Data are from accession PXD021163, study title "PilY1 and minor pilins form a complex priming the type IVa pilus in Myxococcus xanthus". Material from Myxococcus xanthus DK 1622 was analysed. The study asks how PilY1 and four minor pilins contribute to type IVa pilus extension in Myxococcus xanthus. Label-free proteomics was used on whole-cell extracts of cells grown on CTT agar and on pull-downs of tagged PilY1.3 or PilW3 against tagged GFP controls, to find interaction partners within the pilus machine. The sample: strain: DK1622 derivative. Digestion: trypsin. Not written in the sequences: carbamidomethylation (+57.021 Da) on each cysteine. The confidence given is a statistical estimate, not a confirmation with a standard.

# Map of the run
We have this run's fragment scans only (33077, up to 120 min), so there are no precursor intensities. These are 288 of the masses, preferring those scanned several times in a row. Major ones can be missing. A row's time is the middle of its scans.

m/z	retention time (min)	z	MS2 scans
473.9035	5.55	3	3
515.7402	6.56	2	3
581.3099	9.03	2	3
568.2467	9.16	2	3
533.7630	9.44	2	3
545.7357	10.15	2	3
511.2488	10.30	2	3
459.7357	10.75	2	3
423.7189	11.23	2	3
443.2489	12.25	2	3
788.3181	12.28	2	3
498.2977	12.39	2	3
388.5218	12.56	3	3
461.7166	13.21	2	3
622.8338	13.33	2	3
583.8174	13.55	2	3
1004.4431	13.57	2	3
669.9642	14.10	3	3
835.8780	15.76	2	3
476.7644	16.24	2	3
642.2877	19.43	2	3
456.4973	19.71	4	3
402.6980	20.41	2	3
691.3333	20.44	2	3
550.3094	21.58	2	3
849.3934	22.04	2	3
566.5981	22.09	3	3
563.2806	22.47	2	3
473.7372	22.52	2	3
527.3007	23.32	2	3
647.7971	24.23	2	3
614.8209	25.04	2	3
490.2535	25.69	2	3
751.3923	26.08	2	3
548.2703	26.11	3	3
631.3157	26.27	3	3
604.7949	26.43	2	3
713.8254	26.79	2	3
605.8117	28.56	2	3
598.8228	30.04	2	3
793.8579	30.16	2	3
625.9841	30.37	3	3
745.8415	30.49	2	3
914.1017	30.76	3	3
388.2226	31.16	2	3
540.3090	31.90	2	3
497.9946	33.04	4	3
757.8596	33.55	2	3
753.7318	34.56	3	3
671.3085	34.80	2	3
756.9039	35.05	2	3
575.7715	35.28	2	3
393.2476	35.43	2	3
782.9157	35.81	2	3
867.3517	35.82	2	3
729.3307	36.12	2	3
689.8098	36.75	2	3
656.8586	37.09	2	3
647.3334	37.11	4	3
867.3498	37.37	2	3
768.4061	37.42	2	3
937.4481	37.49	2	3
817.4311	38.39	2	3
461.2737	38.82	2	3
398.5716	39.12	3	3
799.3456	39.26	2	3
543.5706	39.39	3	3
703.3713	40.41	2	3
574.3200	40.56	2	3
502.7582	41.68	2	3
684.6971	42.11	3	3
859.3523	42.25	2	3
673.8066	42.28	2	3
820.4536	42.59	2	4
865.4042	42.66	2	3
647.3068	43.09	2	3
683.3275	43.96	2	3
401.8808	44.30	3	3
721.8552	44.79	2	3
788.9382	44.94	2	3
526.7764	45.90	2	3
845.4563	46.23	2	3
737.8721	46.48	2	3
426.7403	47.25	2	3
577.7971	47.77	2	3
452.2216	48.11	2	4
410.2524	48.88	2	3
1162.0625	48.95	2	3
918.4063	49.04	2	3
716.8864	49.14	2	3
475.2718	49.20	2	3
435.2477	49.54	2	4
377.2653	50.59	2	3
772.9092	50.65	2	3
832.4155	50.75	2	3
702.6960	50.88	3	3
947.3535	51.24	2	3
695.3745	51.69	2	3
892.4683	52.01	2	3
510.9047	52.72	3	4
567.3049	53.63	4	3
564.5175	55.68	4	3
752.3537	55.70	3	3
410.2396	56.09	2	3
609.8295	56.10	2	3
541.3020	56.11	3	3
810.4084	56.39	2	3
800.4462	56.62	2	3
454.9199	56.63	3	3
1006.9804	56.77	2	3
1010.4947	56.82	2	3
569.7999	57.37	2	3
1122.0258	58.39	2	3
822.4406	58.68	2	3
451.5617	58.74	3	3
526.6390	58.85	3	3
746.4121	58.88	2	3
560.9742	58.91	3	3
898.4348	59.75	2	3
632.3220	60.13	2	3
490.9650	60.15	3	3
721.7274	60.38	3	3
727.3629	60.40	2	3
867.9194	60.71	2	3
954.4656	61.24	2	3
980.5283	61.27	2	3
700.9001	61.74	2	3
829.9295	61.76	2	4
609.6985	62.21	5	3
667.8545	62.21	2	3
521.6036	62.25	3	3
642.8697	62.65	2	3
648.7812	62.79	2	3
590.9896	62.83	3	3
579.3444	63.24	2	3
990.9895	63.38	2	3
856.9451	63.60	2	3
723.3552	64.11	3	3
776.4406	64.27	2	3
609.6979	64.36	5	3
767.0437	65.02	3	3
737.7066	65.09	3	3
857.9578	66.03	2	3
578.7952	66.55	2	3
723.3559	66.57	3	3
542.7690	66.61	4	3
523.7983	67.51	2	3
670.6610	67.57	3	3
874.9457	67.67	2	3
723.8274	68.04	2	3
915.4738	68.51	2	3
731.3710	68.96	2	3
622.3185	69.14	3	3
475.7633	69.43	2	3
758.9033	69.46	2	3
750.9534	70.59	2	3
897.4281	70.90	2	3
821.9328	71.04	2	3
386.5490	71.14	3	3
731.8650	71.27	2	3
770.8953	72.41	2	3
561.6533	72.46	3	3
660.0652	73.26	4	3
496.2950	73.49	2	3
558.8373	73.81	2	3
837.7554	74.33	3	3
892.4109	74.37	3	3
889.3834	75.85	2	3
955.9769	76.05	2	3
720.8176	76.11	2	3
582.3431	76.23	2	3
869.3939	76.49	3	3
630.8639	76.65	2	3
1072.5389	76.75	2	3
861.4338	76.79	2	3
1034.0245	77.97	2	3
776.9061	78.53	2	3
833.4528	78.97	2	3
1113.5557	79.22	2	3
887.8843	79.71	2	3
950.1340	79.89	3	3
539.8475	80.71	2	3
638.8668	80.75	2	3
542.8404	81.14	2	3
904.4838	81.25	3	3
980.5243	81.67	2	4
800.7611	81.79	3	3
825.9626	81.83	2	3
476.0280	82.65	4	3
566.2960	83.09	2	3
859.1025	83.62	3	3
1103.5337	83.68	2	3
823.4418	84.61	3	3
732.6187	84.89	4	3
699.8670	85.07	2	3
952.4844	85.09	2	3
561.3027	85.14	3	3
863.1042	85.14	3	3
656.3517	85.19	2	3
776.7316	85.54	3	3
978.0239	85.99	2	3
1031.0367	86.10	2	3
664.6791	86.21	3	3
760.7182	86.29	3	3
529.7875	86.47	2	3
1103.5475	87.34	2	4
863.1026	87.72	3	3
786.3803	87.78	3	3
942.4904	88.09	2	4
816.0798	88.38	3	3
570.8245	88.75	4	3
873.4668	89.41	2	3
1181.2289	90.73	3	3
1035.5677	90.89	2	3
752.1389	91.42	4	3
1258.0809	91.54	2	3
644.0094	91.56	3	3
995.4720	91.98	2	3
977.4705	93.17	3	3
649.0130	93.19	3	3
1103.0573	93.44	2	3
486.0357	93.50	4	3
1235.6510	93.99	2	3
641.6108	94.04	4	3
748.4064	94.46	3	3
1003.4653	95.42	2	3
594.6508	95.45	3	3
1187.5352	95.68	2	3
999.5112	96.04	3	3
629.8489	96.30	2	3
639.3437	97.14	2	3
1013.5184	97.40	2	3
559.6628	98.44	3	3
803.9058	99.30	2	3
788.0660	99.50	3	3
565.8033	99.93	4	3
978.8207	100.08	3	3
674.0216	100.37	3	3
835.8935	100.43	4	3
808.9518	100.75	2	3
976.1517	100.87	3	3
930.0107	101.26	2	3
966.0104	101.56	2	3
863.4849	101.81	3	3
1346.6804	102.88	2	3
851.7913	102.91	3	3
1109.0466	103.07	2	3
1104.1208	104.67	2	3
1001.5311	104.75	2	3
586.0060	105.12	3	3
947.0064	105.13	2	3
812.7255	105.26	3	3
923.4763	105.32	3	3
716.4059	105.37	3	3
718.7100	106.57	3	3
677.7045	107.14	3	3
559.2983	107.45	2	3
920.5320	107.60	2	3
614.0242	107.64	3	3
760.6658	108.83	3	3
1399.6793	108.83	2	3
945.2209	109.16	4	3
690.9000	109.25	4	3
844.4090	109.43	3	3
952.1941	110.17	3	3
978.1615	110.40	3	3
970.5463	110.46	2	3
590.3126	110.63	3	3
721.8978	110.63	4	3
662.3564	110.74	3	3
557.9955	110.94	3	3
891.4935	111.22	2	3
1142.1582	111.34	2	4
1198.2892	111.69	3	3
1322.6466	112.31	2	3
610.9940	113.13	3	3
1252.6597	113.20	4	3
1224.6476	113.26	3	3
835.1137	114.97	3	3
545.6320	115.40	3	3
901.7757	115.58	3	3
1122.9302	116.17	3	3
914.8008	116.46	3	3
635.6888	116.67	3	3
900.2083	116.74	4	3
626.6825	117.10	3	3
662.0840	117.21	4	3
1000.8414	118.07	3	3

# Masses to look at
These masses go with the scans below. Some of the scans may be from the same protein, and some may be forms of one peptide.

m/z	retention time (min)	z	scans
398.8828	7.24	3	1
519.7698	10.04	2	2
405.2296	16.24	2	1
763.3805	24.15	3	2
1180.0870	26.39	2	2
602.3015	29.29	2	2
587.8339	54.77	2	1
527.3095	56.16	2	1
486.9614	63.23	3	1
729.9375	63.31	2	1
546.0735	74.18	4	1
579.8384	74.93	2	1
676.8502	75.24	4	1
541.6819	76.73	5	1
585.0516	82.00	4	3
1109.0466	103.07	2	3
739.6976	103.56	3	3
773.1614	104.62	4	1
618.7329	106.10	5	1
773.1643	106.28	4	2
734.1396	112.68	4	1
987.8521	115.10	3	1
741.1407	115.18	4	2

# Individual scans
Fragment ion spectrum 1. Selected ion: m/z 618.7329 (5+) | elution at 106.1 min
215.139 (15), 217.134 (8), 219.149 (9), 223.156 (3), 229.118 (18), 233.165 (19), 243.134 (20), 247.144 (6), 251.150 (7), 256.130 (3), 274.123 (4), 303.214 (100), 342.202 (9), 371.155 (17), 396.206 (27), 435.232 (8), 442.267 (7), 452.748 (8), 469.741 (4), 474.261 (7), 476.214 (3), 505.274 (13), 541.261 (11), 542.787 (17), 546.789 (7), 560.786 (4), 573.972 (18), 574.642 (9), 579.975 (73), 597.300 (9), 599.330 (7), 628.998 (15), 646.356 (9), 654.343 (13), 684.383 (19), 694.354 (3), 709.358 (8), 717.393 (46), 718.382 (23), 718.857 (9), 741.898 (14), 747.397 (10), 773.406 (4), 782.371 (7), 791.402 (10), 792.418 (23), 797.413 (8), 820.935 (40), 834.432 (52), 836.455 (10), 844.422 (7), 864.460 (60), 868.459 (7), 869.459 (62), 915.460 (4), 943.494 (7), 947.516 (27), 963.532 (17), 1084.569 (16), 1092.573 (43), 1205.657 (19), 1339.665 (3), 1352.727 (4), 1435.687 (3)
Proposed peptides:
1) KIAEFGAFVELFPGTDGLIHISELSDKR (very strong, 99%)
Fragment ions: 303.214 (y2) | 505.274 (y4) | 747.397 (y6) | 834.432 (y7) | 947.516 (y8) | 474.261 (y8++) | 1084.569 (y9) | 542.787 (y9++) | 599.330 (y10++) | 684.383 (y12++) | 741.898 (y13++) | 792.418 (y14++) | 820.935 (y15++) | 869.459 (y16++) | 579.975 (y16+++) | 628.998 (y17+++) | 442.267 (b4) | 646.356 (b6) | 717.393 (b7) | 864.460 (b8) | 963.532 (b9) | 1092.573 (b10) | 546.789 (b10++) | 1205.657 (b11) | 1352.727 (b12) | 215.139 (int(EL-CO)) | 219.149 (int(FV-CO)) | 223.156 (int(IH-CO)) | 229.118 (int(VE)) | 243.134 (int(EL)) | 247.144 (int(FV)) | 251.150 (int(IH)) | 256.130 (int(PGT)) | 342.202 (int(VEL)) | 371.155 (int(PGTD)) | 541.261 (int(PGTDGL))

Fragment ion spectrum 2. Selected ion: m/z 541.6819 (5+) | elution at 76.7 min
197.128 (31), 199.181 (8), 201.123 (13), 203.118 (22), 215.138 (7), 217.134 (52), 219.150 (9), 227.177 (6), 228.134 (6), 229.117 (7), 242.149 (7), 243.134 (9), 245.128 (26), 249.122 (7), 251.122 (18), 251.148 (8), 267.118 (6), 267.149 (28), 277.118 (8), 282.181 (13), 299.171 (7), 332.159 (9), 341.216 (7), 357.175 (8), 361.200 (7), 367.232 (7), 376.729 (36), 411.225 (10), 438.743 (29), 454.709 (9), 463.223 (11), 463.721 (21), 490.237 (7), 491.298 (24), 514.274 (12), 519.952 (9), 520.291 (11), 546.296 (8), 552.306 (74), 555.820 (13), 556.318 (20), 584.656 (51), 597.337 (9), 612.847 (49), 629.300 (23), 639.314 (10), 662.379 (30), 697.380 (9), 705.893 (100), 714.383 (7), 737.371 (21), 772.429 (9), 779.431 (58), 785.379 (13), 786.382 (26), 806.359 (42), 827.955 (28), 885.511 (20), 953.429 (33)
Proposed peptides:
1) FMLHYNFPPFSVNETKPLRGPGR (strong, 90%)
Fragment ions: 376.729 (y7++) | 491.298 (y9++) | 555.820 (y10++) | 612.847 (y11++) | 662.379 (y12++) | 705.893 (y13++) | 779.431 (y14++) | 519.952 (y14+++) | 827.955 (y15++) | 552.306 (y15+++) | 584.656 (y16+++) | 806.359 (b6) | 953.429 (b7) | 697.380 (y13-NH3++) | 251.122 (a2) | 217.134 (int(FP-CO)) | 245.128 (int(FP)) | 251.148 (int(LH)) | 332.159 (int(PFS)) | 520.291 (y14+++ M+1)

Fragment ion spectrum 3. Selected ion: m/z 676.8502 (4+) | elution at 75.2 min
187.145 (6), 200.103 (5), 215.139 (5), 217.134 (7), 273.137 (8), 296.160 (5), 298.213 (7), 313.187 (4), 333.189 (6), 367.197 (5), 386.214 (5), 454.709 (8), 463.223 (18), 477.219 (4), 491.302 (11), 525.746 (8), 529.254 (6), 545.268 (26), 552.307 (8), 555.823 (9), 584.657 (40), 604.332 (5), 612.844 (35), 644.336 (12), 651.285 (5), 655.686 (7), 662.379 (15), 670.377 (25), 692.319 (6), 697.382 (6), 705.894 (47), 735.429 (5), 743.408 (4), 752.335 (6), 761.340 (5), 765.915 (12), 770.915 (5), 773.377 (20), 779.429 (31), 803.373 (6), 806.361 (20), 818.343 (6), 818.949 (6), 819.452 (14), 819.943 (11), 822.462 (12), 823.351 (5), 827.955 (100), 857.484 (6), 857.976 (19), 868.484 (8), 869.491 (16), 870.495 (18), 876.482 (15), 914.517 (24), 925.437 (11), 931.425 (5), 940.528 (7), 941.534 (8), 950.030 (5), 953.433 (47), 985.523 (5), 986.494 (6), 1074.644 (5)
The same neutral mass as scan 2, at another charge. Shared peaks include scan 2's y10++, y11++, y12++, y13++, y14++, y15++, y15+++ and y16+++.
Proposed peptides:
1) FMLHYNFPPFSVNETKPLRGPGR (very strong, 99%)
Fragment ions: 386.214 (y4) | 491.302 (y9++) | 555.823 (y10++) | 612.844 (y11++) | 662.379 (y12++) | 705.894 (y13++) | 779.429 (y14++) | 827.955 (y15++) | 552.307 (y15+++) | 876.482 (y16++) | 584.657 (y16+++) | 529.254 (b4) | 692.319 (b5) | 806.361 (b6) | 953.433 (b7) | 477.219 (b7++) | 525.746 (b8++) | 735.429 (y7-NH3) | 604.332 (y11-NH3++) | 697.382 (y13-NH3++) | 770.915 (y14-NH3++) | 818.949 (y15-H2O++) | 925.437 (a7)
Probably co-isolated: SSDTAELVLENVEVPDSAR [z=3] - 333.189 (y3) | 545.268 (y5) | 644.336 (y6) | 773.377 (y7) | 803.373 (b8) | 986.494 (y9)

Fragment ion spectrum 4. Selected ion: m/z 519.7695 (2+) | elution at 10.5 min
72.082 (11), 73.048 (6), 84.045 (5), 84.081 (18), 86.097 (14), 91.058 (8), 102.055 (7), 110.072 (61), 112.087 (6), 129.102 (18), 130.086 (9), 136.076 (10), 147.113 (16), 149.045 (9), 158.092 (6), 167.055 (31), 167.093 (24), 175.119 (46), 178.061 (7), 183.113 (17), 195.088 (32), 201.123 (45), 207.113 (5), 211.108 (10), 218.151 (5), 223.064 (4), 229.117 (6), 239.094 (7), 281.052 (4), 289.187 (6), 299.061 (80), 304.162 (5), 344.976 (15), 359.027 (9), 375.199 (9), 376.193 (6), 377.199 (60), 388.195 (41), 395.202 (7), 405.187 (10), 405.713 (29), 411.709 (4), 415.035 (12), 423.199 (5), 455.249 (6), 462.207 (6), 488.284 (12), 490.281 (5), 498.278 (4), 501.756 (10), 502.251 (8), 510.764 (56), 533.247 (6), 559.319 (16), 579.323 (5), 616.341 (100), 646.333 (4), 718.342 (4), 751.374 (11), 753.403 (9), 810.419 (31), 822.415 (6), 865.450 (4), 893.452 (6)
Proposed peptides:
1) EVGHGALAER (very strong, 99%)
Fragment ions: 175.119 (y1) | 304.162 (y2) | 375.199 (y3) | 488.284 (y4) | 559.319 (y5) | 616.341 (y6) | 753.403 (y7) | 377.199 (y7++) | 810.419 (y8) | 405.713 (y8++) | 455.249 (y9++) | 229.117 (b2) | 423.199 (b4) | 158.092 (y1-NH3) | 211.108 (b2-H2O) | 405.187 (b4-H2O) | 462.207 (b5-H2O) | 533.247 (b6-H2O) | 646.333 (b7-H2O) | 102.055 (a1) | 201.123 (a2) | 395.202 (a4) | 510.764 (precursor-H2O++) | 167.093 (int(GH-CO)) | 195.088 (int(GH)) | 72.082 (immonium V) | 84.045 (immonium E-H2O) | 86.097 (immonium L/I) | 110.072 (immonium H) | 112.087 (immonium R-NH3)

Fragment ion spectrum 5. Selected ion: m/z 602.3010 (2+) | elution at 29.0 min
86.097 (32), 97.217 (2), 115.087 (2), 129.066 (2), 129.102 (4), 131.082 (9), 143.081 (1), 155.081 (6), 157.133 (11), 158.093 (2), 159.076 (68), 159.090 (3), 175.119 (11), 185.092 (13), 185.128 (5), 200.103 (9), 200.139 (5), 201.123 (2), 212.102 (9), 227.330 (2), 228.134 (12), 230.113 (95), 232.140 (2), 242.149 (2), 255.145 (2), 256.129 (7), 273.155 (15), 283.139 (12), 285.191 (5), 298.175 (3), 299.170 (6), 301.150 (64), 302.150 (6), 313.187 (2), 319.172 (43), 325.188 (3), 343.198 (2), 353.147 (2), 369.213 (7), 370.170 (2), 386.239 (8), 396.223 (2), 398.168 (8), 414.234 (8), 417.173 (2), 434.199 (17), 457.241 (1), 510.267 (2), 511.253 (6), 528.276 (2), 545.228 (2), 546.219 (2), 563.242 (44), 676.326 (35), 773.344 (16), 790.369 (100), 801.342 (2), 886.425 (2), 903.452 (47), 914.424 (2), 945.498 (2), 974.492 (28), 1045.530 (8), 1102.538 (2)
Proposed peptides:
1) TGAAINIEDSGR (very strong, 99%)
Fragment ions: 175.119 (y1) | 232.140 (y2) | 319.172 (y3) | 434.199 (y4) | 563.242 (y5) | 676.326 (y6) | 790.369 (y7) | 903.452 (y8) | 974.492 (y9) | 1045.530 (y10) | 1102.538 (y11) | 159.076 (b2) | 230.113 (b3) | 301.150 (b4) | 414.234 (b5) | 528.276 (b6) | 158.093 (y1-NH3) | 417.173 (y4-NH3) | 545.228 (y5-H2O) | 546.219 (y5-NH3) | 773.344 (y7-NH3) | 886.425 (y8-NH3) | 212.102 (b3-H2O) | 283.139 (b4-H2O) | 396.223 (b5-H2O) | 510.267 (b6-H2O) | 511.253 (b6-NH3) | 131.082 (a2) | 273.155 (a4) | 386.239 (a5) | 115.087 (int(AA-CO)) | 129.066 (int(GA)) | 143.081 (int(AA)) | 157.133 (int(AI-CO)) | 185.128 (int(AI)) | 200.103 (int(GAA)) | 200.139 (int(IN-CO)) | 228.134 (int(IN)) | 299.170 (int(AIN)) | 313.187 (int(GAAI)) | 86.097 (immonium L/I)

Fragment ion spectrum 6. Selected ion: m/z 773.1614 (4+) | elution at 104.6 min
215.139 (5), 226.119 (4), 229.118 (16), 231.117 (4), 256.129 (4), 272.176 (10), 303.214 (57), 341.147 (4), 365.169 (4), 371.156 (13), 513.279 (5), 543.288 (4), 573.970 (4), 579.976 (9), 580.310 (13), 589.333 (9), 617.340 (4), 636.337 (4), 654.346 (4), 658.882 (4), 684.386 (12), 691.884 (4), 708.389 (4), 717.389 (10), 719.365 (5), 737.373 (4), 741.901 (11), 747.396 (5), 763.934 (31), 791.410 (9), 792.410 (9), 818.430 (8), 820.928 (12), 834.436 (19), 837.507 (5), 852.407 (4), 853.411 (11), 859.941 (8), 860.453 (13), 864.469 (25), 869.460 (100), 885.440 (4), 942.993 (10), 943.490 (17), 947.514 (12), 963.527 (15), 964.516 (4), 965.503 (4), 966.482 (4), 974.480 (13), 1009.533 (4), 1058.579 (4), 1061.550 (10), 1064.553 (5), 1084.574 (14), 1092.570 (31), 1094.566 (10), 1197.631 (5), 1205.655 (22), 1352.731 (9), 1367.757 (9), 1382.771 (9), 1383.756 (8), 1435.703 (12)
The same neutral mass as scan 1, at another charge. The peaks in common include that scan's y7, y8, y9, y12++, y13++, y15++, y16++ and y16+++.
Proposed peptides:
1) KIAEFGAFVELFPGTDGLIHISELSDKR (very strong, 99%)
Fragment ions: 303.214 (y2) | 747.396 (y6) | 834.436 (y7) | 947.514 (y8) | 1084.574 (y9) | 1367.757 (y12) | 684.386 (y12++) | 741.901 (y13++) | 820.928 (y15++) | 869.460 (y16++) | 579.976 (y16+++) | 942.993 (y17++) | 589.333 (b5) | 717.389 (b7) | 864.469 (b8) | 963.527 (b9) | 1092.570 (b10) | 1205.655 (b11) | 1352.731 (b12) | 860.453 (y16-H2O++) | 229.118 (int(VE)) | 256.129 (int(PGT)) | 371.156 (int(PGTD)) | 580.310 (y16+++ M+1) | 943.490 (y17++ M+1)

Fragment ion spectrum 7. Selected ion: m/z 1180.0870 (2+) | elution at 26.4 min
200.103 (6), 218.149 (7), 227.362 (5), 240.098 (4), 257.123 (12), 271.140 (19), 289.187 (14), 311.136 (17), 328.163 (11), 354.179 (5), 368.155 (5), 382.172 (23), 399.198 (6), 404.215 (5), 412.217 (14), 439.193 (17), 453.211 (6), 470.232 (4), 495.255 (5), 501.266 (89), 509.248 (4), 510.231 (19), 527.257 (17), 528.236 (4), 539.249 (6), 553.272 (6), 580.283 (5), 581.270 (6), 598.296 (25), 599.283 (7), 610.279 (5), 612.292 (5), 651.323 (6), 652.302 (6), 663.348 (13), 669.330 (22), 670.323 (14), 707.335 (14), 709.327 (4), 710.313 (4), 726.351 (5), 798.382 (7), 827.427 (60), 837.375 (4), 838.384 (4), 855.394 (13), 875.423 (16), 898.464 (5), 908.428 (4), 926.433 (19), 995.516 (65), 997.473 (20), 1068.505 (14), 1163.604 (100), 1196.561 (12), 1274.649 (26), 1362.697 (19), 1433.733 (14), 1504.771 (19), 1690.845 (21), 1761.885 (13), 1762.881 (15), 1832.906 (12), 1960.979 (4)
Proposed peptides:
1) AAQQGAAAGEAAAQPAPAPTQPDAKA (very strong, 99%)
Fragment ions: 218.149 (y2) | 289.187 (y3) | 404.215 (y4) | 501.266 (y5) | 827.427 (y8) | 898.464 (y9) | 995.516 (y10) | 1163.604 (y12) | 1362.697 (y14) | 1433.733 (y15) | 1504.771 (y16) | 1690.845 (y18) | 1761.885 (y19) | 1832.906 (y20) | 1960.979 (y22) | 271.140 (b3) | 399.198 (b4) | 527.257 (b6) | 598.296 (b7) | 669.330 (b8) | 726.351 (b9) | 855.394 (b10) | 926.433 (b11) | 997.473 (b12) | 1068.505 (b13) | 1196.561 (b14) | 612.292 (y6-NH3) | 1274.649 (y13-NH3) | 382.172 (b4-NH3) | 439.193 (b5-NH3) | 509.248 (b6-H2O) | 510.231 (b6-NH3) | 580.283 (b7-H2O) | 581.270 (b7-NH3) | 651.323 (b8-H2O) | 652.302 (b8-NH3) | 709.327 (b9-NH3) | 837.375 (b10-H2O) | 908.428 (b11-H2O) | 200.103 (int(AQ)) | 257.123 (int(QQ)) | 328.163 (int(AQQ)) | 412.217 (int(PDAK)) | 495.255 (int(PAPTQ)) | 539.249 (int(PTQPD)) | 610.279 (int(PTQPDA)) | 838.384 (b10-H2O M+1) | 1762.881 (y19 M+1)

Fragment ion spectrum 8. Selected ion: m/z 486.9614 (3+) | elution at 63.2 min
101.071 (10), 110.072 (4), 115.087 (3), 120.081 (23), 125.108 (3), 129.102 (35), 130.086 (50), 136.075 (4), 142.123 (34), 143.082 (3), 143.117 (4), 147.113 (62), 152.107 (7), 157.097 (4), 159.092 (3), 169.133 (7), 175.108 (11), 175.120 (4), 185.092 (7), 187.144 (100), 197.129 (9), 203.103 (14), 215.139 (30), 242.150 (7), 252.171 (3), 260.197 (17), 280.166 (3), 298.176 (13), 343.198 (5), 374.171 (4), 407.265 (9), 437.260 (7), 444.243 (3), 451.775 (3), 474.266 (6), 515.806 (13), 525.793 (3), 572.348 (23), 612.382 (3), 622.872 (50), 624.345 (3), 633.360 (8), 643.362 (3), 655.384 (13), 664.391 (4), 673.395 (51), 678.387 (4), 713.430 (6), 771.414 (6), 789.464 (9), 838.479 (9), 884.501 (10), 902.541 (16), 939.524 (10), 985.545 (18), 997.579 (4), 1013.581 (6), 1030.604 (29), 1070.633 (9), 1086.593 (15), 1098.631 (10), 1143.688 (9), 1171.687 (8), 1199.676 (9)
Proposed peptides:
1) ITTIQIRPEFIK (very strong, 99%)
Fragment ions: 147.113 (y1) | 260.197 (y2) | 407.265 (y3) | 633.360 (y5) | 789.464 (y6) | 902.541 (y7) | 451.775 (y7++) | 1030.604 (y8) | 515.806 (y8++) | 1143.688 (y9) | 572.348 (y9++) | 622.872 (y10++) | 673.395 (y11++) | 215.139 (b2) | 1199.676 (b10) | 129.102 (y1-H2O) | 130.086 (y1-NH3) | 1013.581 (y8-NH3) | 664.391 (y11-H2O++) | 197.129 (b2-H2O) | 298.176 (b3-H2O) | 187.144 (a2) | 1171.687 (a10) | 175.108 (int(TT-CO)) | 185.092 (int(TT-H2O)) | 203.103 (int(TT)) | 242.150 (int(IQ)) | 343.198 (int(TIQ)) | 374.171 (int(PEF)) | 444.243 (int(TTIQ)) | 101.071 (immonium Q) | 120.081 (immonium F)

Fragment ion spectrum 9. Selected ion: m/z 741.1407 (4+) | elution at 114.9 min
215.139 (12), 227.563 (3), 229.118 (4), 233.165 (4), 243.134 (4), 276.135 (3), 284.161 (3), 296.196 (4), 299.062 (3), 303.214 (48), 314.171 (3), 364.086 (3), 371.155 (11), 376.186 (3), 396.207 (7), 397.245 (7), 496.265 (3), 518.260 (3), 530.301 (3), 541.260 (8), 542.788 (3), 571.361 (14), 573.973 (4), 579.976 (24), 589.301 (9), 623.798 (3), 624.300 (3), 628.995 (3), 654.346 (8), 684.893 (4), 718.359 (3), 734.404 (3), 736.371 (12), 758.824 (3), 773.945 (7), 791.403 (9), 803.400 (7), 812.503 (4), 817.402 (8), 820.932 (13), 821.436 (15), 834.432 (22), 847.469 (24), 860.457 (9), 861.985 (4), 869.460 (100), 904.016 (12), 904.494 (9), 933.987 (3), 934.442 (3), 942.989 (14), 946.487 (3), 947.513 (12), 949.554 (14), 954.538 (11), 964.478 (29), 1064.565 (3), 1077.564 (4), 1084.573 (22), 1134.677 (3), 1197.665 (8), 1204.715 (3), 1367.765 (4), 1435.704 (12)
Relative to scan 6, this peptide measures about 128.08 Da lighter. The peaks in common include scan 6's y7, y8, y9, y12, y15++, y16++, y16+++ and y17++. Shifted by that mass: that scan's b7 to 589.301 (b6 here), b8 to 736.371 (b7 here), b10 to 964.478 (b9 here), b11 to 1077.564 (b10 here).
Proposed peptides:
1) IAEFGAFVELFPGTDGLIHISELSDKR (very strong, 99%)
Fragment ions: 303.214 (y2) | 834.432 (y7) | 947.513 (y8) | 1084.573 (y9) | 542.788 (y9++) | 1197.665 (y10) | 1367.765 (y12) | 820.932 (y15++) | 869.460 (y16++) | 579.976 (y16+++) | 942.989 (y17++) | 628.995 (y17+++) | 314.171 (b3) | 518.260 (b5) | 589.301 (b6) | 736.371 (b7) | 964.478 (b9) | 1077.564 (b10) | 1064.565 (b20++) | 817.402 (y7-NH3) | 860.457 (y16-H2O++) | 933.987 (y17-H2O++) | 718.359 (b7-H2O) | 215.139 (int(EL-CO)) | 229.118 (int(VE)) | 243.134 (int(EL)) | 276.135 (int(FGA)) | 371.155 (int(PGTD)) | 376.186 (int(FVE)) | 541.260 (int(PGTDGL)) | 821.436 (y15++ M+1)

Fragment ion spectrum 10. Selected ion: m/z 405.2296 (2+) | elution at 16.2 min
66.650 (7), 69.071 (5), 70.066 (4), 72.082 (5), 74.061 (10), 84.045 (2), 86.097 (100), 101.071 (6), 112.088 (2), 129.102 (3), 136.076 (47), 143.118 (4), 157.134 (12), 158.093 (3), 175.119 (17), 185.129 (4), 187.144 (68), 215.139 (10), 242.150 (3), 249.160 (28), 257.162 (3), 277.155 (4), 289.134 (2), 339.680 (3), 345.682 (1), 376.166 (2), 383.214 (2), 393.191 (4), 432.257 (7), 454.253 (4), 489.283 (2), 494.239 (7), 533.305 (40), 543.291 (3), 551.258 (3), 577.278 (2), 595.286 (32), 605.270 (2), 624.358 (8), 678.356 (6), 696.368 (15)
Proposed peptides:
1) IYTGTVR (very strong, 98%)
Fragment ions: 175.119 (y1) | 432.257 (y4) | 533.305 (y5) | 696.368 (y6) | 277.155 (b2) | 158.093 (y1-NH3) | 257.162 (y2-NH3) | 678.356 (y6-H2O) | 339.680 (y6-H2O++) | 249.160 (a2) | 72.082 (immonium V) | 74.061 (immonium T) | 86.097 (immonium L/I) | 112.088 (immonium R-NH3) | 136.076 (immonium Y)
Probably co-isolated: ALGLAAHR [z=2] - 185.129 (b2) | 242.150 (b3) | 383.214 (y3) | 454.253 (y4) | 624.358 (y6)

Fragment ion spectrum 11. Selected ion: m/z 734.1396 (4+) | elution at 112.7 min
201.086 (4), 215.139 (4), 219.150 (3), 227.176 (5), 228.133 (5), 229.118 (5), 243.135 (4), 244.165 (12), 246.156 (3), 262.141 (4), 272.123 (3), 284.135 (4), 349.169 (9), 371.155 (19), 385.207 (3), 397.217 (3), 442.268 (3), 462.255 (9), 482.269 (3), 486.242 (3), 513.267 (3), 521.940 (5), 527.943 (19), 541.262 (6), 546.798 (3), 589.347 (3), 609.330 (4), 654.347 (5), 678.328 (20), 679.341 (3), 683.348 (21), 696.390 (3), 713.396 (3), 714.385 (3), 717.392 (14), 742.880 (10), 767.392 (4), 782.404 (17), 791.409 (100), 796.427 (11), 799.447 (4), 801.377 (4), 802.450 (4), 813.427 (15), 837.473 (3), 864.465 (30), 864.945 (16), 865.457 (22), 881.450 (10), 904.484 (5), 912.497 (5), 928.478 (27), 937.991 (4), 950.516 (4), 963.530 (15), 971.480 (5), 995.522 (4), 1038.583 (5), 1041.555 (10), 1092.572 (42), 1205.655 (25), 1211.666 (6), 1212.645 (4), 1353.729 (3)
Relative to scan 6, this peptide measures about 156.09 Da lighter. Recurring here: scan 6's b7, b8, b9, b10 and b11. Shifted by that mass, divided by the ion's charge: that scan's y8 to 791.409 (y7 here), y9 to 928.478 (y8 here), y12 to 1211.666 (y11 here), y15++ to 742.880 (y14++ here), y16+++ to 527.943 (y15+++ here).
Proposed peptides:
1) KIAEFGAFVELFPGTDGLIHISELSDK (very strong, 99%)
Fragment ions: 262.141 (y2) | 349.169 (y3) | 462.255 (y4) | 678.328 (y6) | 791.409 (y7) | 928.478 (y8) | 1041.555 (y9) | 1211.666 (y11) | 714.385 (y13++) | 742.880 (y14++) | 527.943 (y15+++) | 864.945 (y16++) | 782.404 (y22+++) | 442.268 (b4) | 717.392 (b7) | 864.465 (b8) | 963.530 (b9) | 482.269 (b9++) | 1092.572 (b10) | 546.798 (b10++) | 1205.655 (b11) | 881.450 (b17-H2O++) | 937.991 (b18-H2O++) | 201.086 (int(AE)) | 215.139 (int(EL-CO)) | 227.176 (int(LI)) | 229.118 (int(VE)) | 243.135 (int(EL)) | 371.155 (int(PGTD)) | 541.262 (int(PGTDGL))

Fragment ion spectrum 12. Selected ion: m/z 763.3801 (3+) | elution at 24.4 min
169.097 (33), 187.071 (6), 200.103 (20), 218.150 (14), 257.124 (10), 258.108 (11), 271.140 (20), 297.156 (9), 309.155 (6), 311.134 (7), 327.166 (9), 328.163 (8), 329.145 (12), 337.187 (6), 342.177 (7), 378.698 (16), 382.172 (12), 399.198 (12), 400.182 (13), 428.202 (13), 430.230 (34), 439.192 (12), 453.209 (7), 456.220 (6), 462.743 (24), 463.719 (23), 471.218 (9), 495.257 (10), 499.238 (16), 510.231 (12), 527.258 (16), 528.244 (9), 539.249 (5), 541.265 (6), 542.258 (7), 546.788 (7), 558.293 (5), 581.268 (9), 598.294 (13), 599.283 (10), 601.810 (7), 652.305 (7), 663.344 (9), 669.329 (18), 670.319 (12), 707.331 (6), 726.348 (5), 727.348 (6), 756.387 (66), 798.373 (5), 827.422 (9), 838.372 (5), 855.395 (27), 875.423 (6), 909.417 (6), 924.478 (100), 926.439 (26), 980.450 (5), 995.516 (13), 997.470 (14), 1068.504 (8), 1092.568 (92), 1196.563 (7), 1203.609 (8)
Compared with scan 7, the neutral mass is about 71.04 Da lighter. Recurring here: that scan's b7, b8, b9, b10, b11, b12, b13 and b14. Moved by the same mass: scan 7's y3 to 218.150 (y2 here), y5 to 430.230 (y4 here), y8 to 756.387 (y7 here), y9 to 827.422 (y8 here), y10 to 924.478 (y9 here).
Proposed peptides:
1) AAQQGAAAGEAAAQPAPAPTQPDAK (very strong, 99%)
Fragment ions: 218.150 (y2) | 430.230 (y4) | 558.293 (y5) | 756.387 (y7) | 378.698 (y7++) | 827.422 (y8) | 924.478 (y9) | 462.743 (y9++) | 995.516 (y10) | 1092.568 (y11) | 546.788 (y11++) | 271.140 (b3) | 399.198 (b4) | 456.220 (b5) | 527.258 (b6) | 598.294 (b7) | 669.329 (b8) | 726.348 (b9) | 855.395 (b10) | 926.439 (b11) | 997.470 (b12) | 1068.504 (b13) | 1196.563 (b14) | 541.265 (y5-NH3) | 1203.609 (y12-NH3) | 601.810 (y12-H2O++) | 382.172 (b4-NH3) | 439.192 (b5-NH3) | 510.231 (b6-NH3) | 581.268 (b7-NH3) | 652.305 (b8-NH3) | 838.372 (b10-NH3) | 980.450 (b12-NH3) | 169.097 (int(PA)) | 187.071 (int(GE)) | 200.103 (int(AQ)) | 257.124 (int(QQ)) | 258.108 (int(AGE)) | 297.156 (int(AQP)) | 309.155 (int(PTQ-H2O)) | 327.166 (int(PTQ)) | 328.163 (int(AQQ)) | 329.145 (int(AAGE)) | 337.187 (int(PAPA)) | 342.177 (int(AAAQ)) | 495.257 (int(PAPTQ)) | 539.249 (int(PTQPD))

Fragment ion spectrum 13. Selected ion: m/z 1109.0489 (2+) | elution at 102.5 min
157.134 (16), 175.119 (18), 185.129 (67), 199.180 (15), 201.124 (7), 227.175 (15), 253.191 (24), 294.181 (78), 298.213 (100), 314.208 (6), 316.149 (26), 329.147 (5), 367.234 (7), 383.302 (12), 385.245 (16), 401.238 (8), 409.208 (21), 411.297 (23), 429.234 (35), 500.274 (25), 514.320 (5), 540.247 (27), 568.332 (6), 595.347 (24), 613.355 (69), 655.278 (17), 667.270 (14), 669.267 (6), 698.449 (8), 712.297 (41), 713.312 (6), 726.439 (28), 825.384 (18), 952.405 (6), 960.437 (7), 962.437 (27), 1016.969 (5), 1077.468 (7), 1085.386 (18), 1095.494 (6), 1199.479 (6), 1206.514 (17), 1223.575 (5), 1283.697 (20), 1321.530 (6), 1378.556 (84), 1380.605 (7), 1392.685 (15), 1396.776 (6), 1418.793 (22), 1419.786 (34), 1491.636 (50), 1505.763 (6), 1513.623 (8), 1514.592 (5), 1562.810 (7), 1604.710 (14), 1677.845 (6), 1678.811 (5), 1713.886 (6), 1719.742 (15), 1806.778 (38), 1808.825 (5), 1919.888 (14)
Proposed peptides:
1) IAILSDILGDEDHLGDMDFK (strong, 90%)
Fragment ions: 294.181 (y2) | 409.208 (y3) | 540.247 (y4) | 655.278 (y5) | 712.297 (y6) | 825.384 (y7) | 962.437 (y8) | 1077.468 (y9) | 1206.514 (y10) | 1321.530 (y11) | 1378.556 (y12) | 1491.636 (y13) | 1604.710 (y14) | 1719.742 (y15) | 1806.778 (y16) | 1919.888 (y17) | 960.437 (y17++) | 1016.969 (y18++) | 185.129 (b2) | 298.213 (b3) | 411.297 (b4) | 613.355 (b6) | 726.439 (b7) | 1392.685 (b13) | 1505.763 (b14) | 1562.810 (b15) | 1677.845 (b16) | 595.347 (b6-H2O) | 157.134 (a2) | 383.302 (a4) | 698.449 (a7) | 199.180 (int(IL-CO)) | 201.124 (int(LS)) | 227.175 (int(IL)) | 314.208 (int(ILS)) | 316.149 (int(LSD)) | 385.245 (int(AILS)) | 429.234 (int(ILSD))

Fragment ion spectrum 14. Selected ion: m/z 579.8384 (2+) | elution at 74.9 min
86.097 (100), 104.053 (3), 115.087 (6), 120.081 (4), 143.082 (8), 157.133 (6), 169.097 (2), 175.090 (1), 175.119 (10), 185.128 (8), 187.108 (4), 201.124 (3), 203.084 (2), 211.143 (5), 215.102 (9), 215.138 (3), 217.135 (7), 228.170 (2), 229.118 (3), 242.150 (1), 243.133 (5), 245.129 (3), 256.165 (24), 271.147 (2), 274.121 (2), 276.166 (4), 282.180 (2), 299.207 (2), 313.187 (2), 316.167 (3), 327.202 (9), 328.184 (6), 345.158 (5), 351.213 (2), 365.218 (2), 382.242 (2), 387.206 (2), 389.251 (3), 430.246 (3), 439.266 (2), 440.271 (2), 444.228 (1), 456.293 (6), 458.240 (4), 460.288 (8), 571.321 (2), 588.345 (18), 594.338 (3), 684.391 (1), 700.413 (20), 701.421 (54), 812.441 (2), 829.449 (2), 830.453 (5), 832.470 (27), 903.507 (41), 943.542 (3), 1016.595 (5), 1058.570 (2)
Proposed peptides:
1) AAIAMIQALTR (very strong, 99%)
Fragment ions: 175.119 (y1) | 276.166 (y2) | 389.251 (y3) | 460.288 (y4) | 588.345 (y5) | 832.470 (y7) | 903.507 (y8) | 1016.595 (y9) | 143.082 (b2) | 256.165 (b3) | 327.202 (b4) | 458.240 (b5) | 571.321 (b6) | 115.087 (a2) | 228.170 (a3) | 299.207 (a4) | 430.246 (a5) | 157.133 (int(AI-CO)) | 175.090 (int(AM-CO)) | 185.128 (int(AI)) | 203.084 (int(AM)) | 215.138 (int(LT)) | 217.135 (int(MI-CO)) | 242.150 (int(IQ)) | 245.129 (int(MI)) | 313.187 (int(IQA)) | 316.167 (int(IAM)) | 387.206 (int(AIAM)) | 444.228 (int(AMIQ)) | 86.097 (immonium L/I) | 104.053 (immonium M)
Probably co-isolated: VDLEPFPALR [z=2] - 215.102 (b2) | 328.184 (b3) | 456.293 (y4) | 700.413 (y6) | 829.449 (y7)

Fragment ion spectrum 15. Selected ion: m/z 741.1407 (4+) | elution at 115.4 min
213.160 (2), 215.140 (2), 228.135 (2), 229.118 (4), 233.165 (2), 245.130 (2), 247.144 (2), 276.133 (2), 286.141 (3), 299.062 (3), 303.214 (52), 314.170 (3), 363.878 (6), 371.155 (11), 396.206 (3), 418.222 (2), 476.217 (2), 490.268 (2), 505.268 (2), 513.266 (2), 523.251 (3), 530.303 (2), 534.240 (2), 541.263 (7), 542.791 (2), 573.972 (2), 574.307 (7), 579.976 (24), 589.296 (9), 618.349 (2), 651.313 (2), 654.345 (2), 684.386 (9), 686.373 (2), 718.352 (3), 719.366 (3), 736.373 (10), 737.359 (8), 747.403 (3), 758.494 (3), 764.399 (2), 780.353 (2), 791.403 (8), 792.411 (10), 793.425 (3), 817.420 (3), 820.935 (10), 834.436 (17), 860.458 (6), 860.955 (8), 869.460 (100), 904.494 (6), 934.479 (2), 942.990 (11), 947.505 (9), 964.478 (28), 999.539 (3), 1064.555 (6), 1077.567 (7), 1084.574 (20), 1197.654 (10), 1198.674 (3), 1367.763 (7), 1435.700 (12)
Same precursor as scan 9. The peaks in common include that scan's y9, y9++, y10, y12, y15++, y16++, y16+++ and y17++.
Proposed peptides:
1) IAEFGAFVELFPGTDGLIHISELSDKR (very strong, 99%)
Fragment ions: 303.214 (y2) | 505.268 (y4) | 618.349 (y5) | 747.403 (y6) | 834.436 (y7) | 947.505 (y8) | 1084.574 (y9) | 542.791 (y9++) | 1197.654 (y10) | 1367.763 (y12) | 684.386 (y12++) | 792.411 (y14++) | 820.935 (y15++) | 869.460 (y16++) | 579.976 (y16+++) | 942.990 (y17++) | 999.539 (y18++) | 314.170 (b3) | 589.296 (b6) | 736.373 (b7) | 964.478 (b9) | 1077.567 (b10) | 1064.555 (b20++) | 860.458 (y16-H2O++) | 860.955 (y16-NH3++) | 934.479 (y17-NH3++) | 718.352 (b7-H2O) | 817.420 (b8-H2O) | 229.118 (int(VE)) | 245.130 (int(FP)) | 247.144 (int(FV)) | 276.133 (int(FGA)) | 286.141 (int(DGL)) | 371.155 (int(PGTD)) | 541.263 (int(PGTDGL))

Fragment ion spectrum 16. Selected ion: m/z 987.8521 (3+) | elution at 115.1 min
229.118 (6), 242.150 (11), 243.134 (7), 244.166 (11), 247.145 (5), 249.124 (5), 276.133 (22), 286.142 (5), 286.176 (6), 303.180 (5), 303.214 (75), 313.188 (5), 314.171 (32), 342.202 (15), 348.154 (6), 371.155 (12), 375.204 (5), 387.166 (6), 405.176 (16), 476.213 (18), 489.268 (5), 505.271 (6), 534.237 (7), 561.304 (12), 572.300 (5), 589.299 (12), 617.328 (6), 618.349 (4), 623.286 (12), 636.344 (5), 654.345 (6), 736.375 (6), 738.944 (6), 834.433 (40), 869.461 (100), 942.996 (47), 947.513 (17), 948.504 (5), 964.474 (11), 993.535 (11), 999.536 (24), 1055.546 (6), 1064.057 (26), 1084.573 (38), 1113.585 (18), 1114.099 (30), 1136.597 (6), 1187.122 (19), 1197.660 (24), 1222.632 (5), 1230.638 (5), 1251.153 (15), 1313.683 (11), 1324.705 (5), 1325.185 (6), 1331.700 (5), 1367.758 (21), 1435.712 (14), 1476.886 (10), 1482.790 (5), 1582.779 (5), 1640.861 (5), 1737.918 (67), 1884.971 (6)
The same neutral mass as scan 9, in a different charge state and at about the same time. Shared peaks include that scan's y2, y7, y8, y9, y10, y12, y16++ and y17++.
Proposed peptides:
1) IAEFGAFVELFPGTDGLIHISELSDKR (very strong, 99%)
Fragment ions: 303.214 (y2) | 505.271 (y4) | 618.349 (y5) | 834.433 (y7) | 947.513 (y8) | 1084.573 (y9) | 1197.660 (y10) | 1367.758 (y12) | 1482.790 (y13) | 1640.861 (y15) | 1737.918 (y16) | 869.461 (y16++) | 1884.971 (y17) | 942.996 (y17++) | 999.536 (y18++) | 1064.057 (y19++) | 1113.585 (y20++) | 1187.122 (y21++) | 1222.632 (y22++) | 1251.153 (y23++) | 1324.705 (y24++) | 314.171 (b3) | 589.299 (b6) | 736.375 (b7) | 964.474 (b9) | 1055.546 (b20-H2O++) | 286.176 (a3) | 561.304 (a6) | 229.118 (int(VE)) | 243.134 (int(EL)) | 247.145 (int(FV)) | 276.133 (int(FGA)) | 286.142 (int(DGL)) | 342.202 (int(VEL)) | 348.154 (int(AEF)) | 371.155 (int(PGTD)) | 375.204 (int(GAFV)) | 405.176 (int(AEFG)) | 489.268 (int(FVEL))

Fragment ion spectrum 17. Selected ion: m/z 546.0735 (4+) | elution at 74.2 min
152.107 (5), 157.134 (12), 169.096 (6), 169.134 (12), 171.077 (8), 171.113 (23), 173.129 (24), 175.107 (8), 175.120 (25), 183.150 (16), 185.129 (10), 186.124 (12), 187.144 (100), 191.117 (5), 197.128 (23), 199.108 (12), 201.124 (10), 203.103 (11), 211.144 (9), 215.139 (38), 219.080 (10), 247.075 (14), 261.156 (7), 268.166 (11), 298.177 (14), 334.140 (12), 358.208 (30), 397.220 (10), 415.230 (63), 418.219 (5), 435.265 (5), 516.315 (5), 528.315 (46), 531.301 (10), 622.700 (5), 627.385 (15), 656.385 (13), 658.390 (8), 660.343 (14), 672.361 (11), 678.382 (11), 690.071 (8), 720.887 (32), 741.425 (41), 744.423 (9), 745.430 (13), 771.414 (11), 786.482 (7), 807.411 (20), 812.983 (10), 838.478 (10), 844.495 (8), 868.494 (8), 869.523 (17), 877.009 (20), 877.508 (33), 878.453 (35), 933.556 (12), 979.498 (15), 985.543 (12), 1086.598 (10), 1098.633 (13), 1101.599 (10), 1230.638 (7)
Compared with scan 8, the neutral mass is about 722.40 Da heavier. Recurring here: that scan's b2. Shifted by that mass, divided by the ion's charge: that scan's y1 to 869.523 (y9 here), y7++ to 812.983 (y15++ here), y8++ to 877.009 (y16++ here), y9++ to 933.556 (y17++ here).
Proposed peptides:
1) ITTIQIRPEFIKNVIGPGGK (very strong, 99%)
Fragment ions: 261.156 (y3) | 358.208 (y4) | 415.230 (y5) | 528.315 (y6) | 627.385 (y7) | 741.425 (y8) | 869.523 (y9) | 435.265 (y9++) | 678.382 (y13++) | 812.983 (y15++) | 877.009 (y16++) | 933.556 (y17++) | 622.700 (y17+++) | 656.385 (y18+++) | 690.071 (y19+++) | 215.139 (b2) | 186.124 (y2-H2O) | 868.494 (y16-NH3++) | 197.128 (b2-H2O) | 298.177 (b3-H2O) | 187.144 (a2) | 171.113 (int(IG)) | 175.107 (int(TT-CO)) | 203.103 (int(TT)) | 268.166 (int(IGP)) | 877.508 (y16++ M+1)
Probably co-isolated: LTAFELGWR [z=2] - 175.120 (y1) | 418.219 (y3) | 531.301 (y4) | 660.343 (y5) | 807.411 (y6) | 878.453 (y7) | 979.498 (y8)

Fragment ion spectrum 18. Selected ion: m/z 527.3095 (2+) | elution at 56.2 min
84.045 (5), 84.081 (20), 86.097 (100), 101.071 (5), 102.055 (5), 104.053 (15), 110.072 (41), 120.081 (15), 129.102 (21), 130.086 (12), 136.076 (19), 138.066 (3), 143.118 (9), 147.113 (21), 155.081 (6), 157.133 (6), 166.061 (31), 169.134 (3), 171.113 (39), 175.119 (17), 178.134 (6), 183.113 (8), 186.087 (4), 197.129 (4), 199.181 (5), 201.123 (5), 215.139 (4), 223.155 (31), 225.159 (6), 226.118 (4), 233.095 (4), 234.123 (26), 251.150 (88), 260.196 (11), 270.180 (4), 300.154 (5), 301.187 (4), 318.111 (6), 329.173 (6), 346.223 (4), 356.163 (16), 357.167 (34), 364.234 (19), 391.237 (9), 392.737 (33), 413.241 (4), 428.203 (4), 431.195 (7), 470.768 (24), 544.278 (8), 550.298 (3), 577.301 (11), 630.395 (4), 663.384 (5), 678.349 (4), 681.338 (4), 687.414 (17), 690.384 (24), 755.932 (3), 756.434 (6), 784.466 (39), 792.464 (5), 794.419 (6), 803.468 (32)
Proposed peptides:
1) LHILGEMLK (very strong, 99%)
Fragment ions: 147.113 (y1) | 260.196 (y2) | 391.237 (y3) | 577.301 (y5) | 690.384 (y6) | 803.468 (y7) | 470.768 (y8++) | 251.150 (b2) | 364.234 (b3) | 663.384 (b6) | 794.419 (b7) | 129.102 (y1-H2O) | 130.086 (y1-NH3) | 346.223 (b3-H2O) | 223.155 (a2) | 143.118 (int(LG-CO)) | 171.113 (int(LG)) | 300.154 (int(LGE)) | 318.111 (int(GEM)) | 413.241 (int(ILGE)) | 431.195 (int(LGEM)) | 84.045 (immonium E-H2O) | 84.081 (immonium K-NH3) | 86.097 (immonium L/I) | 102.055 (immonium E) | 104.053 (immonium M) | 110.072 (immonium H)

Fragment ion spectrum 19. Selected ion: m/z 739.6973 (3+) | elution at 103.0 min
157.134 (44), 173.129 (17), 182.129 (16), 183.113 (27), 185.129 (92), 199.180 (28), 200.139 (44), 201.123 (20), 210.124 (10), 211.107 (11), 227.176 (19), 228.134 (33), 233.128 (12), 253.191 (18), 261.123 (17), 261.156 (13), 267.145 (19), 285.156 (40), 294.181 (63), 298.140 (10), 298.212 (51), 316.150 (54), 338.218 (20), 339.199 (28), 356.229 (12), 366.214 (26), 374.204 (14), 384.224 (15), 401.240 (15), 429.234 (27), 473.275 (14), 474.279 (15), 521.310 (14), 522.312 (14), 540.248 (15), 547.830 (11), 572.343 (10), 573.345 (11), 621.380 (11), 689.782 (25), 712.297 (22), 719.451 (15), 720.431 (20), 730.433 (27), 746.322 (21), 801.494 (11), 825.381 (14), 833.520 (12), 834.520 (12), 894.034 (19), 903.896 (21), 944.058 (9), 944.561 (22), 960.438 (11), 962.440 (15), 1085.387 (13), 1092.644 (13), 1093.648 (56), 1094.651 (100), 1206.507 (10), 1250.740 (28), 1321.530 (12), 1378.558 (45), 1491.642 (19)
The same neutral mass as scan 13, in a different charge state. Recurring here: that scan's y6, y7, y8, y10, y11, y12, y13 and y17++.
Proposed peptides:
1) IAILSDILGDEDHLGDMDFK (very strong, 99%)
Fragment ions: 294.181 (y2) | 540.248 (y4) | 712.297 (y6) | 825.381 (y7) | 962.440 (y8) | 1206.507 (y10) | 1321.530 (y11) | 1378.558 (y12) | 689.782 (y12++) | 1491.642 (y13) | 746.322 (y13++) | 903.896 (y16++) | 960.438 (y17++) | 185.129 (b2) | 298.212 (b3) | 157.134 (a2) | 298.140 (int(LSD-H2O)) | 316.150 (int(LSD)) | 429.234 (int(ILSD))
Probably co-isolated: QVGVPYIVVFLNK [z=2] - 228.134 (b2) | 261.156 (y2) | 285.156 (b3) | 384.224 (b4) | 521.310 (y4) | 1092.644 (y9)

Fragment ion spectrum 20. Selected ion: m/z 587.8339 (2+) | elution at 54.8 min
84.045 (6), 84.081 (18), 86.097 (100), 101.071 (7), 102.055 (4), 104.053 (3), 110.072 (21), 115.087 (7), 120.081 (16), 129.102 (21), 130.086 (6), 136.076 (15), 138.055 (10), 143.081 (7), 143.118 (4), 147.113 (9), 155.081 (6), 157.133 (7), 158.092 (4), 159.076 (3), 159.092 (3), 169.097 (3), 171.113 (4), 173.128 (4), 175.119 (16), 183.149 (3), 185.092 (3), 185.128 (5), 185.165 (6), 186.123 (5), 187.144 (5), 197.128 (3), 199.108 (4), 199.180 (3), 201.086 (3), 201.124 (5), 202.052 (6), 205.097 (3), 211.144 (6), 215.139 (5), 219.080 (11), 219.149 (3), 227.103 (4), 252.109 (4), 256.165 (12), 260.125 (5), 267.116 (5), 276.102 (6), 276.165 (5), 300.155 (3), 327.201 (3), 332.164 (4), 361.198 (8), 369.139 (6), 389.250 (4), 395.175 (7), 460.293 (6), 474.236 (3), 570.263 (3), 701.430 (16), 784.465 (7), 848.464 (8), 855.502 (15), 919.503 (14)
Compared with scan 14, the neutral mass is about 15.99 Da heavier. Shared peaks include scan 14's b2, b3, b4, y1, y2, y3 and y4. Moved by the same mass: that scan's b5 to 474.236, y7 to 848.464, y8 to 919.503.
Proposed peptides:
1) AAIAM[+15.9949]IQALTR (very strong, 99%)
Fragment ions: 175.119 (y1) | 276.165 (y2) | 389.250 (y3) | 460.293 (y4) | 701.430 (y6) | 848.464 (y7) | 919.503 (y8) | 143.081 (b2) | 256.165 (b3) | 327.201 (b4) | 474.236 (b5) | 158.092 (y1-NH3) | 784.465 (y7-CH4SO) | 855.502 (y8-CH4SO) | 115.087 (a2) | 332.164 (int(IAM[+15.9949])) | 84.045 (immonium Q-NH3) | 86.097 (immonium L/I) | 101.071 (immonium Q) | 104.053 (immonium M)

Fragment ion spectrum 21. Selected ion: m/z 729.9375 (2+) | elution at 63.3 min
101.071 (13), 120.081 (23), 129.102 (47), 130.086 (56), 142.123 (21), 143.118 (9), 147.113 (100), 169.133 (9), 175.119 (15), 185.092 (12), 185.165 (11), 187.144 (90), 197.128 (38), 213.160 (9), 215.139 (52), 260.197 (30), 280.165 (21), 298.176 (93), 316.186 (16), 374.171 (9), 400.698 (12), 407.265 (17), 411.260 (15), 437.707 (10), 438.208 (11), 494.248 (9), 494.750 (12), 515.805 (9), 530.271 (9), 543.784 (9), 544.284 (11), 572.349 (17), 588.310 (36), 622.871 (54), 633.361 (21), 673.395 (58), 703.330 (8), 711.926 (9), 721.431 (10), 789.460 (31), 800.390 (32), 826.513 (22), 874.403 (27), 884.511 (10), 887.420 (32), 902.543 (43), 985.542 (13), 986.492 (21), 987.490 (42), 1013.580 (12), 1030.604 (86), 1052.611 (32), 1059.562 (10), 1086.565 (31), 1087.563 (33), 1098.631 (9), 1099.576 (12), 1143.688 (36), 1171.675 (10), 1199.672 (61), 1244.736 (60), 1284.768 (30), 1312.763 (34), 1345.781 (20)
The same neutral mass as scan 8, at another charge and at about the same time. Shared peaks include that scan's y6, y7, y8, y8++, y9, y9++, y10++ and y11++.
Proposed peptides:
1) ITTIQIRPEFIK (very strong, 99%)
Fragment ions: 147.113 (y1) | 260.197 (y2) | 407.265 (y3) | 633.361 (y5) | 789.460 (y6) | 902.543 (y7) | 1030.604 (y8) | 515.805 (y8++) | 1143.688 (y9) | 572.349 (y9++) | 1244.736 (y10) | 622.871 (y10++) | 1345.781 (y11) | 673.395 (y11++) | 215.139 (b2) | 316.186 (b3) | 826.513 (b7) | 1052.611 (b9) | 1199.672 (b10) | 1312.763 (b11) | 129.102 (y1-H2O) | 130.086 (y1-NH3) | 1013.580 (y8-NH3) | 197.128 (b2-H2O) | 298.176 (b3-H2O) | 411.260 (b4-H2O) | 187.144 (a2) | 1171.675 (a10) | 1284.768 (a11) | 721.431 (precursor-NH3++) | 374.171 (int(PEF)) | 530.271 (int(RPEF)) | 101.071 (immonium Q) | 120.081 (immonium F)

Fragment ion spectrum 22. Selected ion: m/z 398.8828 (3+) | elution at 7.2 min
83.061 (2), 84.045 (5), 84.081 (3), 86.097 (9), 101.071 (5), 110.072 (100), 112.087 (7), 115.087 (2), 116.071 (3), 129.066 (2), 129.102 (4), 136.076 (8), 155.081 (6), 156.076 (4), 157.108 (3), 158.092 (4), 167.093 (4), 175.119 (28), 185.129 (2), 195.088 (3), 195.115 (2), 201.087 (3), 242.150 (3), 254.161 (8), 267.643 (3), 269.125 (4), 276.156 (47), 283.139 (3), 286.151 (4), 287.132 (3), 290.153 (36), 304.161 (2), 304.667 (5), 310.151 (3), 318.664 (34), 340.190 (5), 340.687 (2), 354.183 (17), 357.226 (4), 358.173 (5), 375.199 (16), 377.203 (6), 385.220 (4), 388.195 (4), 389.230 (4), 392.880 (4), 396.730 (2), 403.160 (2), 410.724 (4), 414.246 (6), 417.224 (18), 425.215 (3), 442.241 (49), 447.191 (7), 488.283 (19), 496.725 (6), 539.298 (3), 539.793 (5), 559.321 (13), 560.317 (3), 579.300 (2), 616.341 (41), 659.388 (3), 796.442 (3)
Relative to scan 4, the neutral mass is about 156.10 Da heavier. Shared peaks include scan 4's y1, y2, y3, y4, y5, y6 and y7++. Shifted by that mass: scan 4's b2 to 385.220 (b3 here), b4 to 579.300 (b5 here).
Proposed peptides:
1) REVGHGALAER (very strong, 99%)
Fragment ions: 175.119 (y1) | 304.161 (y2) | 375.199 (y3) | 488.283 (y4) | 559.321 (y5) | 616.341 (y6) | 377.203 (y7++) | 286.151 (b2) | 385.220 (b3) | 442.241 (b4) | 579.300 (b5) | 290.153 (b5++) | 318.664 (b6++) | 354.183 (b7++) | 410.724 (b8++) | 157.108 (y1-H2O) | 158.092 (y1-NH3) | 287.132 (y2-NH3) | 358.173 (y3-NH3) | 269.125 (b2-NH3) | 425.215 (b4-NH3) | 310.151 (b6-NH3++) | 357.226 (a3) | 414.246 (a4) | 392.880 (precursor-H2O+++) | 101.071 (int(GA-CO)) | 129.066 (int(GA)) | 167.093 (int(GH-CO)) | 185.129 (int(AL)) | 195.088 (int(GH)) | 201.087 (int(AE)) | 242.150 (int(GAL)) | 84.045 (immonium E-H2O) | 86.097 (immonium L/I) | 110.072 (immonium H) | 112.087 (immonium R-NH3)

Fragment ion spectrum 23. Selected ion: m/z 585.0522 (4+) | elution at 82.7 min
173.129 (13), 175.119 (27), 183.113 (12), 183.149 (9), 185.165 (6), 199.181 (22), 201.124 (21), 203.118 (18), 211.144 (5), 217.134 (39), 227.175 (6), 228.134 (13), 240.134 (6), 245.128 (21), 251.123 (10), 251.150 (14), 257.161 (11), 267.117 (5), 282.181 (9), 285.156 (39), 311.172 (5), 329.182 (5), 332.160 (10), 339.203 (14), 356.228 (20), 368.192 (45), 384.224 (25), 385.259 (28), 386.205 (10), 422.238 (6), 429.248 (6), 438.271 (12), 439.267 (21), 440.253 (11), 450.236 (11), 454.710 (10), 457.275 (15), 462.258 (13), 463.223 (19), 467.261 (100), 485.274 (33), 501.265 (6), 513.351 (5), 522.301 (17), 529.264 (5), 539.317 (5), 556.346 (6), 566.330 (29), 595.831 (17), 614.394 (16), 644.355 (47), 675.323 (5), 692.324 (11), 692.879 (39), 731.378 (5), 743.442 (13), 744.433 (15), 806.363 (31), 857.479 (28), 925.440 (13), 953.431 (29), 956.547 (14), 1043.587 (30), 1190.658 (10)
Relative to scan 3, this peptide measures about 367.19 Da lighter. Recurring here: scan 3's b4, b5, b6 and b7. Moved by the same mass, divided by the ion's charge: scan 3's y11++ to 429.248 (y7++ here), y13++ to 522.301 (y9++ here), y14++ to 595.831 (y10++ here), y15++ to 644.355 (y11++ here), y16++ to 692.879 (y12++ here).
Proposed peptides:
1) FMLHYNFPPFSVNETKPLR (very strong, 99%)
Fragment ions: 175.119 (y1) | 385.259 (y3) | 513.351 (y4) | 614.394 (y5) | 743.442 (y6) | 857.479 (y7) | 429.248 (y7++) | 956.547 (y8) | 1043.587 (y9) | 522.301 (y9++) | 1190.658 (y10) | 595.831 (y10++) | 644.355 (y11++) | 692.879 (y12++) | 462.258 (y12+++) | 529.264 (b4) | 692.324 (b5) | 806.363 (b6) | 953.431 (b7) | 251.123 (a2) | 501.265 (a4) | 925.440 (a7) | 332.160 (int(PFS))

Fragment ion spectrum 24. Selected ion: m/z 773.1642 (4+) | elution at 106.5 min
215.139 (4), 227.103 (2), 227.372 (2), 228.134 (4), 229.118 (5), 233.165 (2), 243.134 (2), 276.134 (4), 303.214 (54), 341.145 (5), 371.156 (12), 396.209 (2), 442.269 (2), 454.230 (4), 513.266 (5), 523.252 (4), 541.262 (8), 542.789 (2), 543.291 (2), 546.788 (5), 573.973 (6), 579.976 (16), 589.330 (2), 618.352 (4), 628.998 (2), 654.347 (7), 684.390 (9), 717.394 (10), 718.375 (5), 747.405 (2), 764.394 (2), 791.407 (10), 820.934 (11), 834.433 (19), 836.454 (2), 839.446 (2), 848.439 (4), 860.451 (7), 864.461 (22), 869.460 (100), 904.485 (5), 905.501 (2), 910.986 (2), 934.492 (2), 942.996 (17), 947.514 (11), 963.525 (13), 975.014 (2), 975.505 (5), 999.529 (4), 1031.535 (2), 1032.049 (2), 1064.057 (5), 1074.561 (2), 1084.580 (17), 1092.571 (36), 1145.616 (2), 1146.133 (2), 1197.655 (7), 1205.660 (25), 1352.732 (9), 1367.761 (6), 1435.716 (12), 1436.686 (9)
Same neutral mass as scan 1, at another charge and at about the same time. The peaks in common include scan 1's y8, y9, y9++, y12++, y15++, y16++, y16+++ and y17+++.
Proposed peptides:
1) KIAEFGAFVELFPGTDGLIHISELSDKR (very strong, 99%)
Fragment ions: 303.214 (y2) | 618.352 (y5) | 747.405 (y6) | 834.433 (y7) | 947.514 (y8) | 1084.580 (y9) | 542.789 (y9++) | 1197.655 (y10) | 1367.761 (y12) | 684.390 (y12++) | 820.934 (y15++) | 869.460 (y16++) | 579.976 (y16+++) | 942.996 (y17++) | 628.998 (y17+++) | 999.529 (y18++) | 1064.057 (y19++) | 442.269 (b4) | 589.330 (b5) | 717.394 (b7) | 864.461 (b8) | 963.525 (b9) | 1092.571 (b10) | 546.788 (b10++) | 1205.660 (b11) | 1352.732 (b12) | 860.451 (y16-H2O++) | 934.492 (y17-NH3++) | 1074.561 (b10-H2O) | 215.139 (int(EL-CO)) | 229.118 (int(VE)) | 243.134 (int(EL)) | 276.134 (int(FGA)) | 371.156 (int(PGTD)) | 541.262 (int(PGTDGL)) | 543.291 (y9++ M+1)

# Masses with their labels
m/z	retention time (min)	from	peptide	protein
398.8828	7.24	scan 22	REVGHGALAER	pnp
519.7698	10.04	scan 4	EVGHGALAER	pnp
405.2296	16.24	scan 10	IYTGTVR	pnp
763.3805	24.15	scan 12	AAQQGAAAGEAAAQPAPAPTQPDAK	pnp
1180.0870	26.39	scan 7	AAQQGAAAGEAAAQPAPAPTQPDAKA	pnp
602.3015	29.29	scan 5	TGAAINIEDSGR	pnp
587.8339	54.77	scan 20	AAIAM[+15.9949]IQALTR	pnp
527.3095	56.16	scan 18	LHILGEMLK	pnp
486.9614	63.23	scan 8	ITTIQIRPEFIK	pnp
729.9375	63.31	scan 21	ITTIQIRPEFIK	pnp
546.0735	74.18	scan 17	ITTIQIRPEFIKNVIGPGGK	pnp
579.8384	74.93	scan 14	AAIAMIQALTR	pnp
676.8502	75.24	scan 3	FMLHYNFPPFSVNETKPLRGPGR	pnp
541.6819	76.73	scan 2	FMLHYNFPPFSVNETKPLRGPGR	pnp
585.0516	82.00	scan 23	FMLHYNFPPFSVNETKPLR	pnp
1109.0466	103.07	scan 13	IAILSDILGDEDHLGDMDFK	pnp
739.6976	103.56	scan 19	IAILSDILGDEDHLGDMDFK	pnp
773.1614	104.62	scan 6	KIAEFGAFVELFPGTDGLIHISELSDKR	pnp
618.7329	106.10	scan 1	KIAEFGAFVELFPGTDGLIHISELSDKR	pnp
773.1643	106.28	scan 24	KIAEFGAFVELFPGTDGLIHISELSDKR	pnp
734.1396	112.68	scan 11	KIAEFGAFVELFPGTDGLIHISELSDK	pnp
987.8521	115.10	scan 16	IAEFGAFVELFPGTDGLIHISELSDKR	pnp
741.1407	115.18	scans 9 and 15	IAEFGAFVELFPGTDGLIHISELSDKR	pnp

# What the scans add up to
- Scans 1, 2, 3, 4, 5, 6, 7, 8, 9, 10, 11, 12, 13, 14, 15, 16, 17, 18, 19, 20, 21, 22, 23 and 24: 16 peptides of Polyribonucleotide nucleotidyltransferase (pnp, Q1DAM1). These scans cover residues 376-409, 475-494, 531-539, 555-574, 583-594, 607-617, 624-658 and 697-722 of its 722 residues.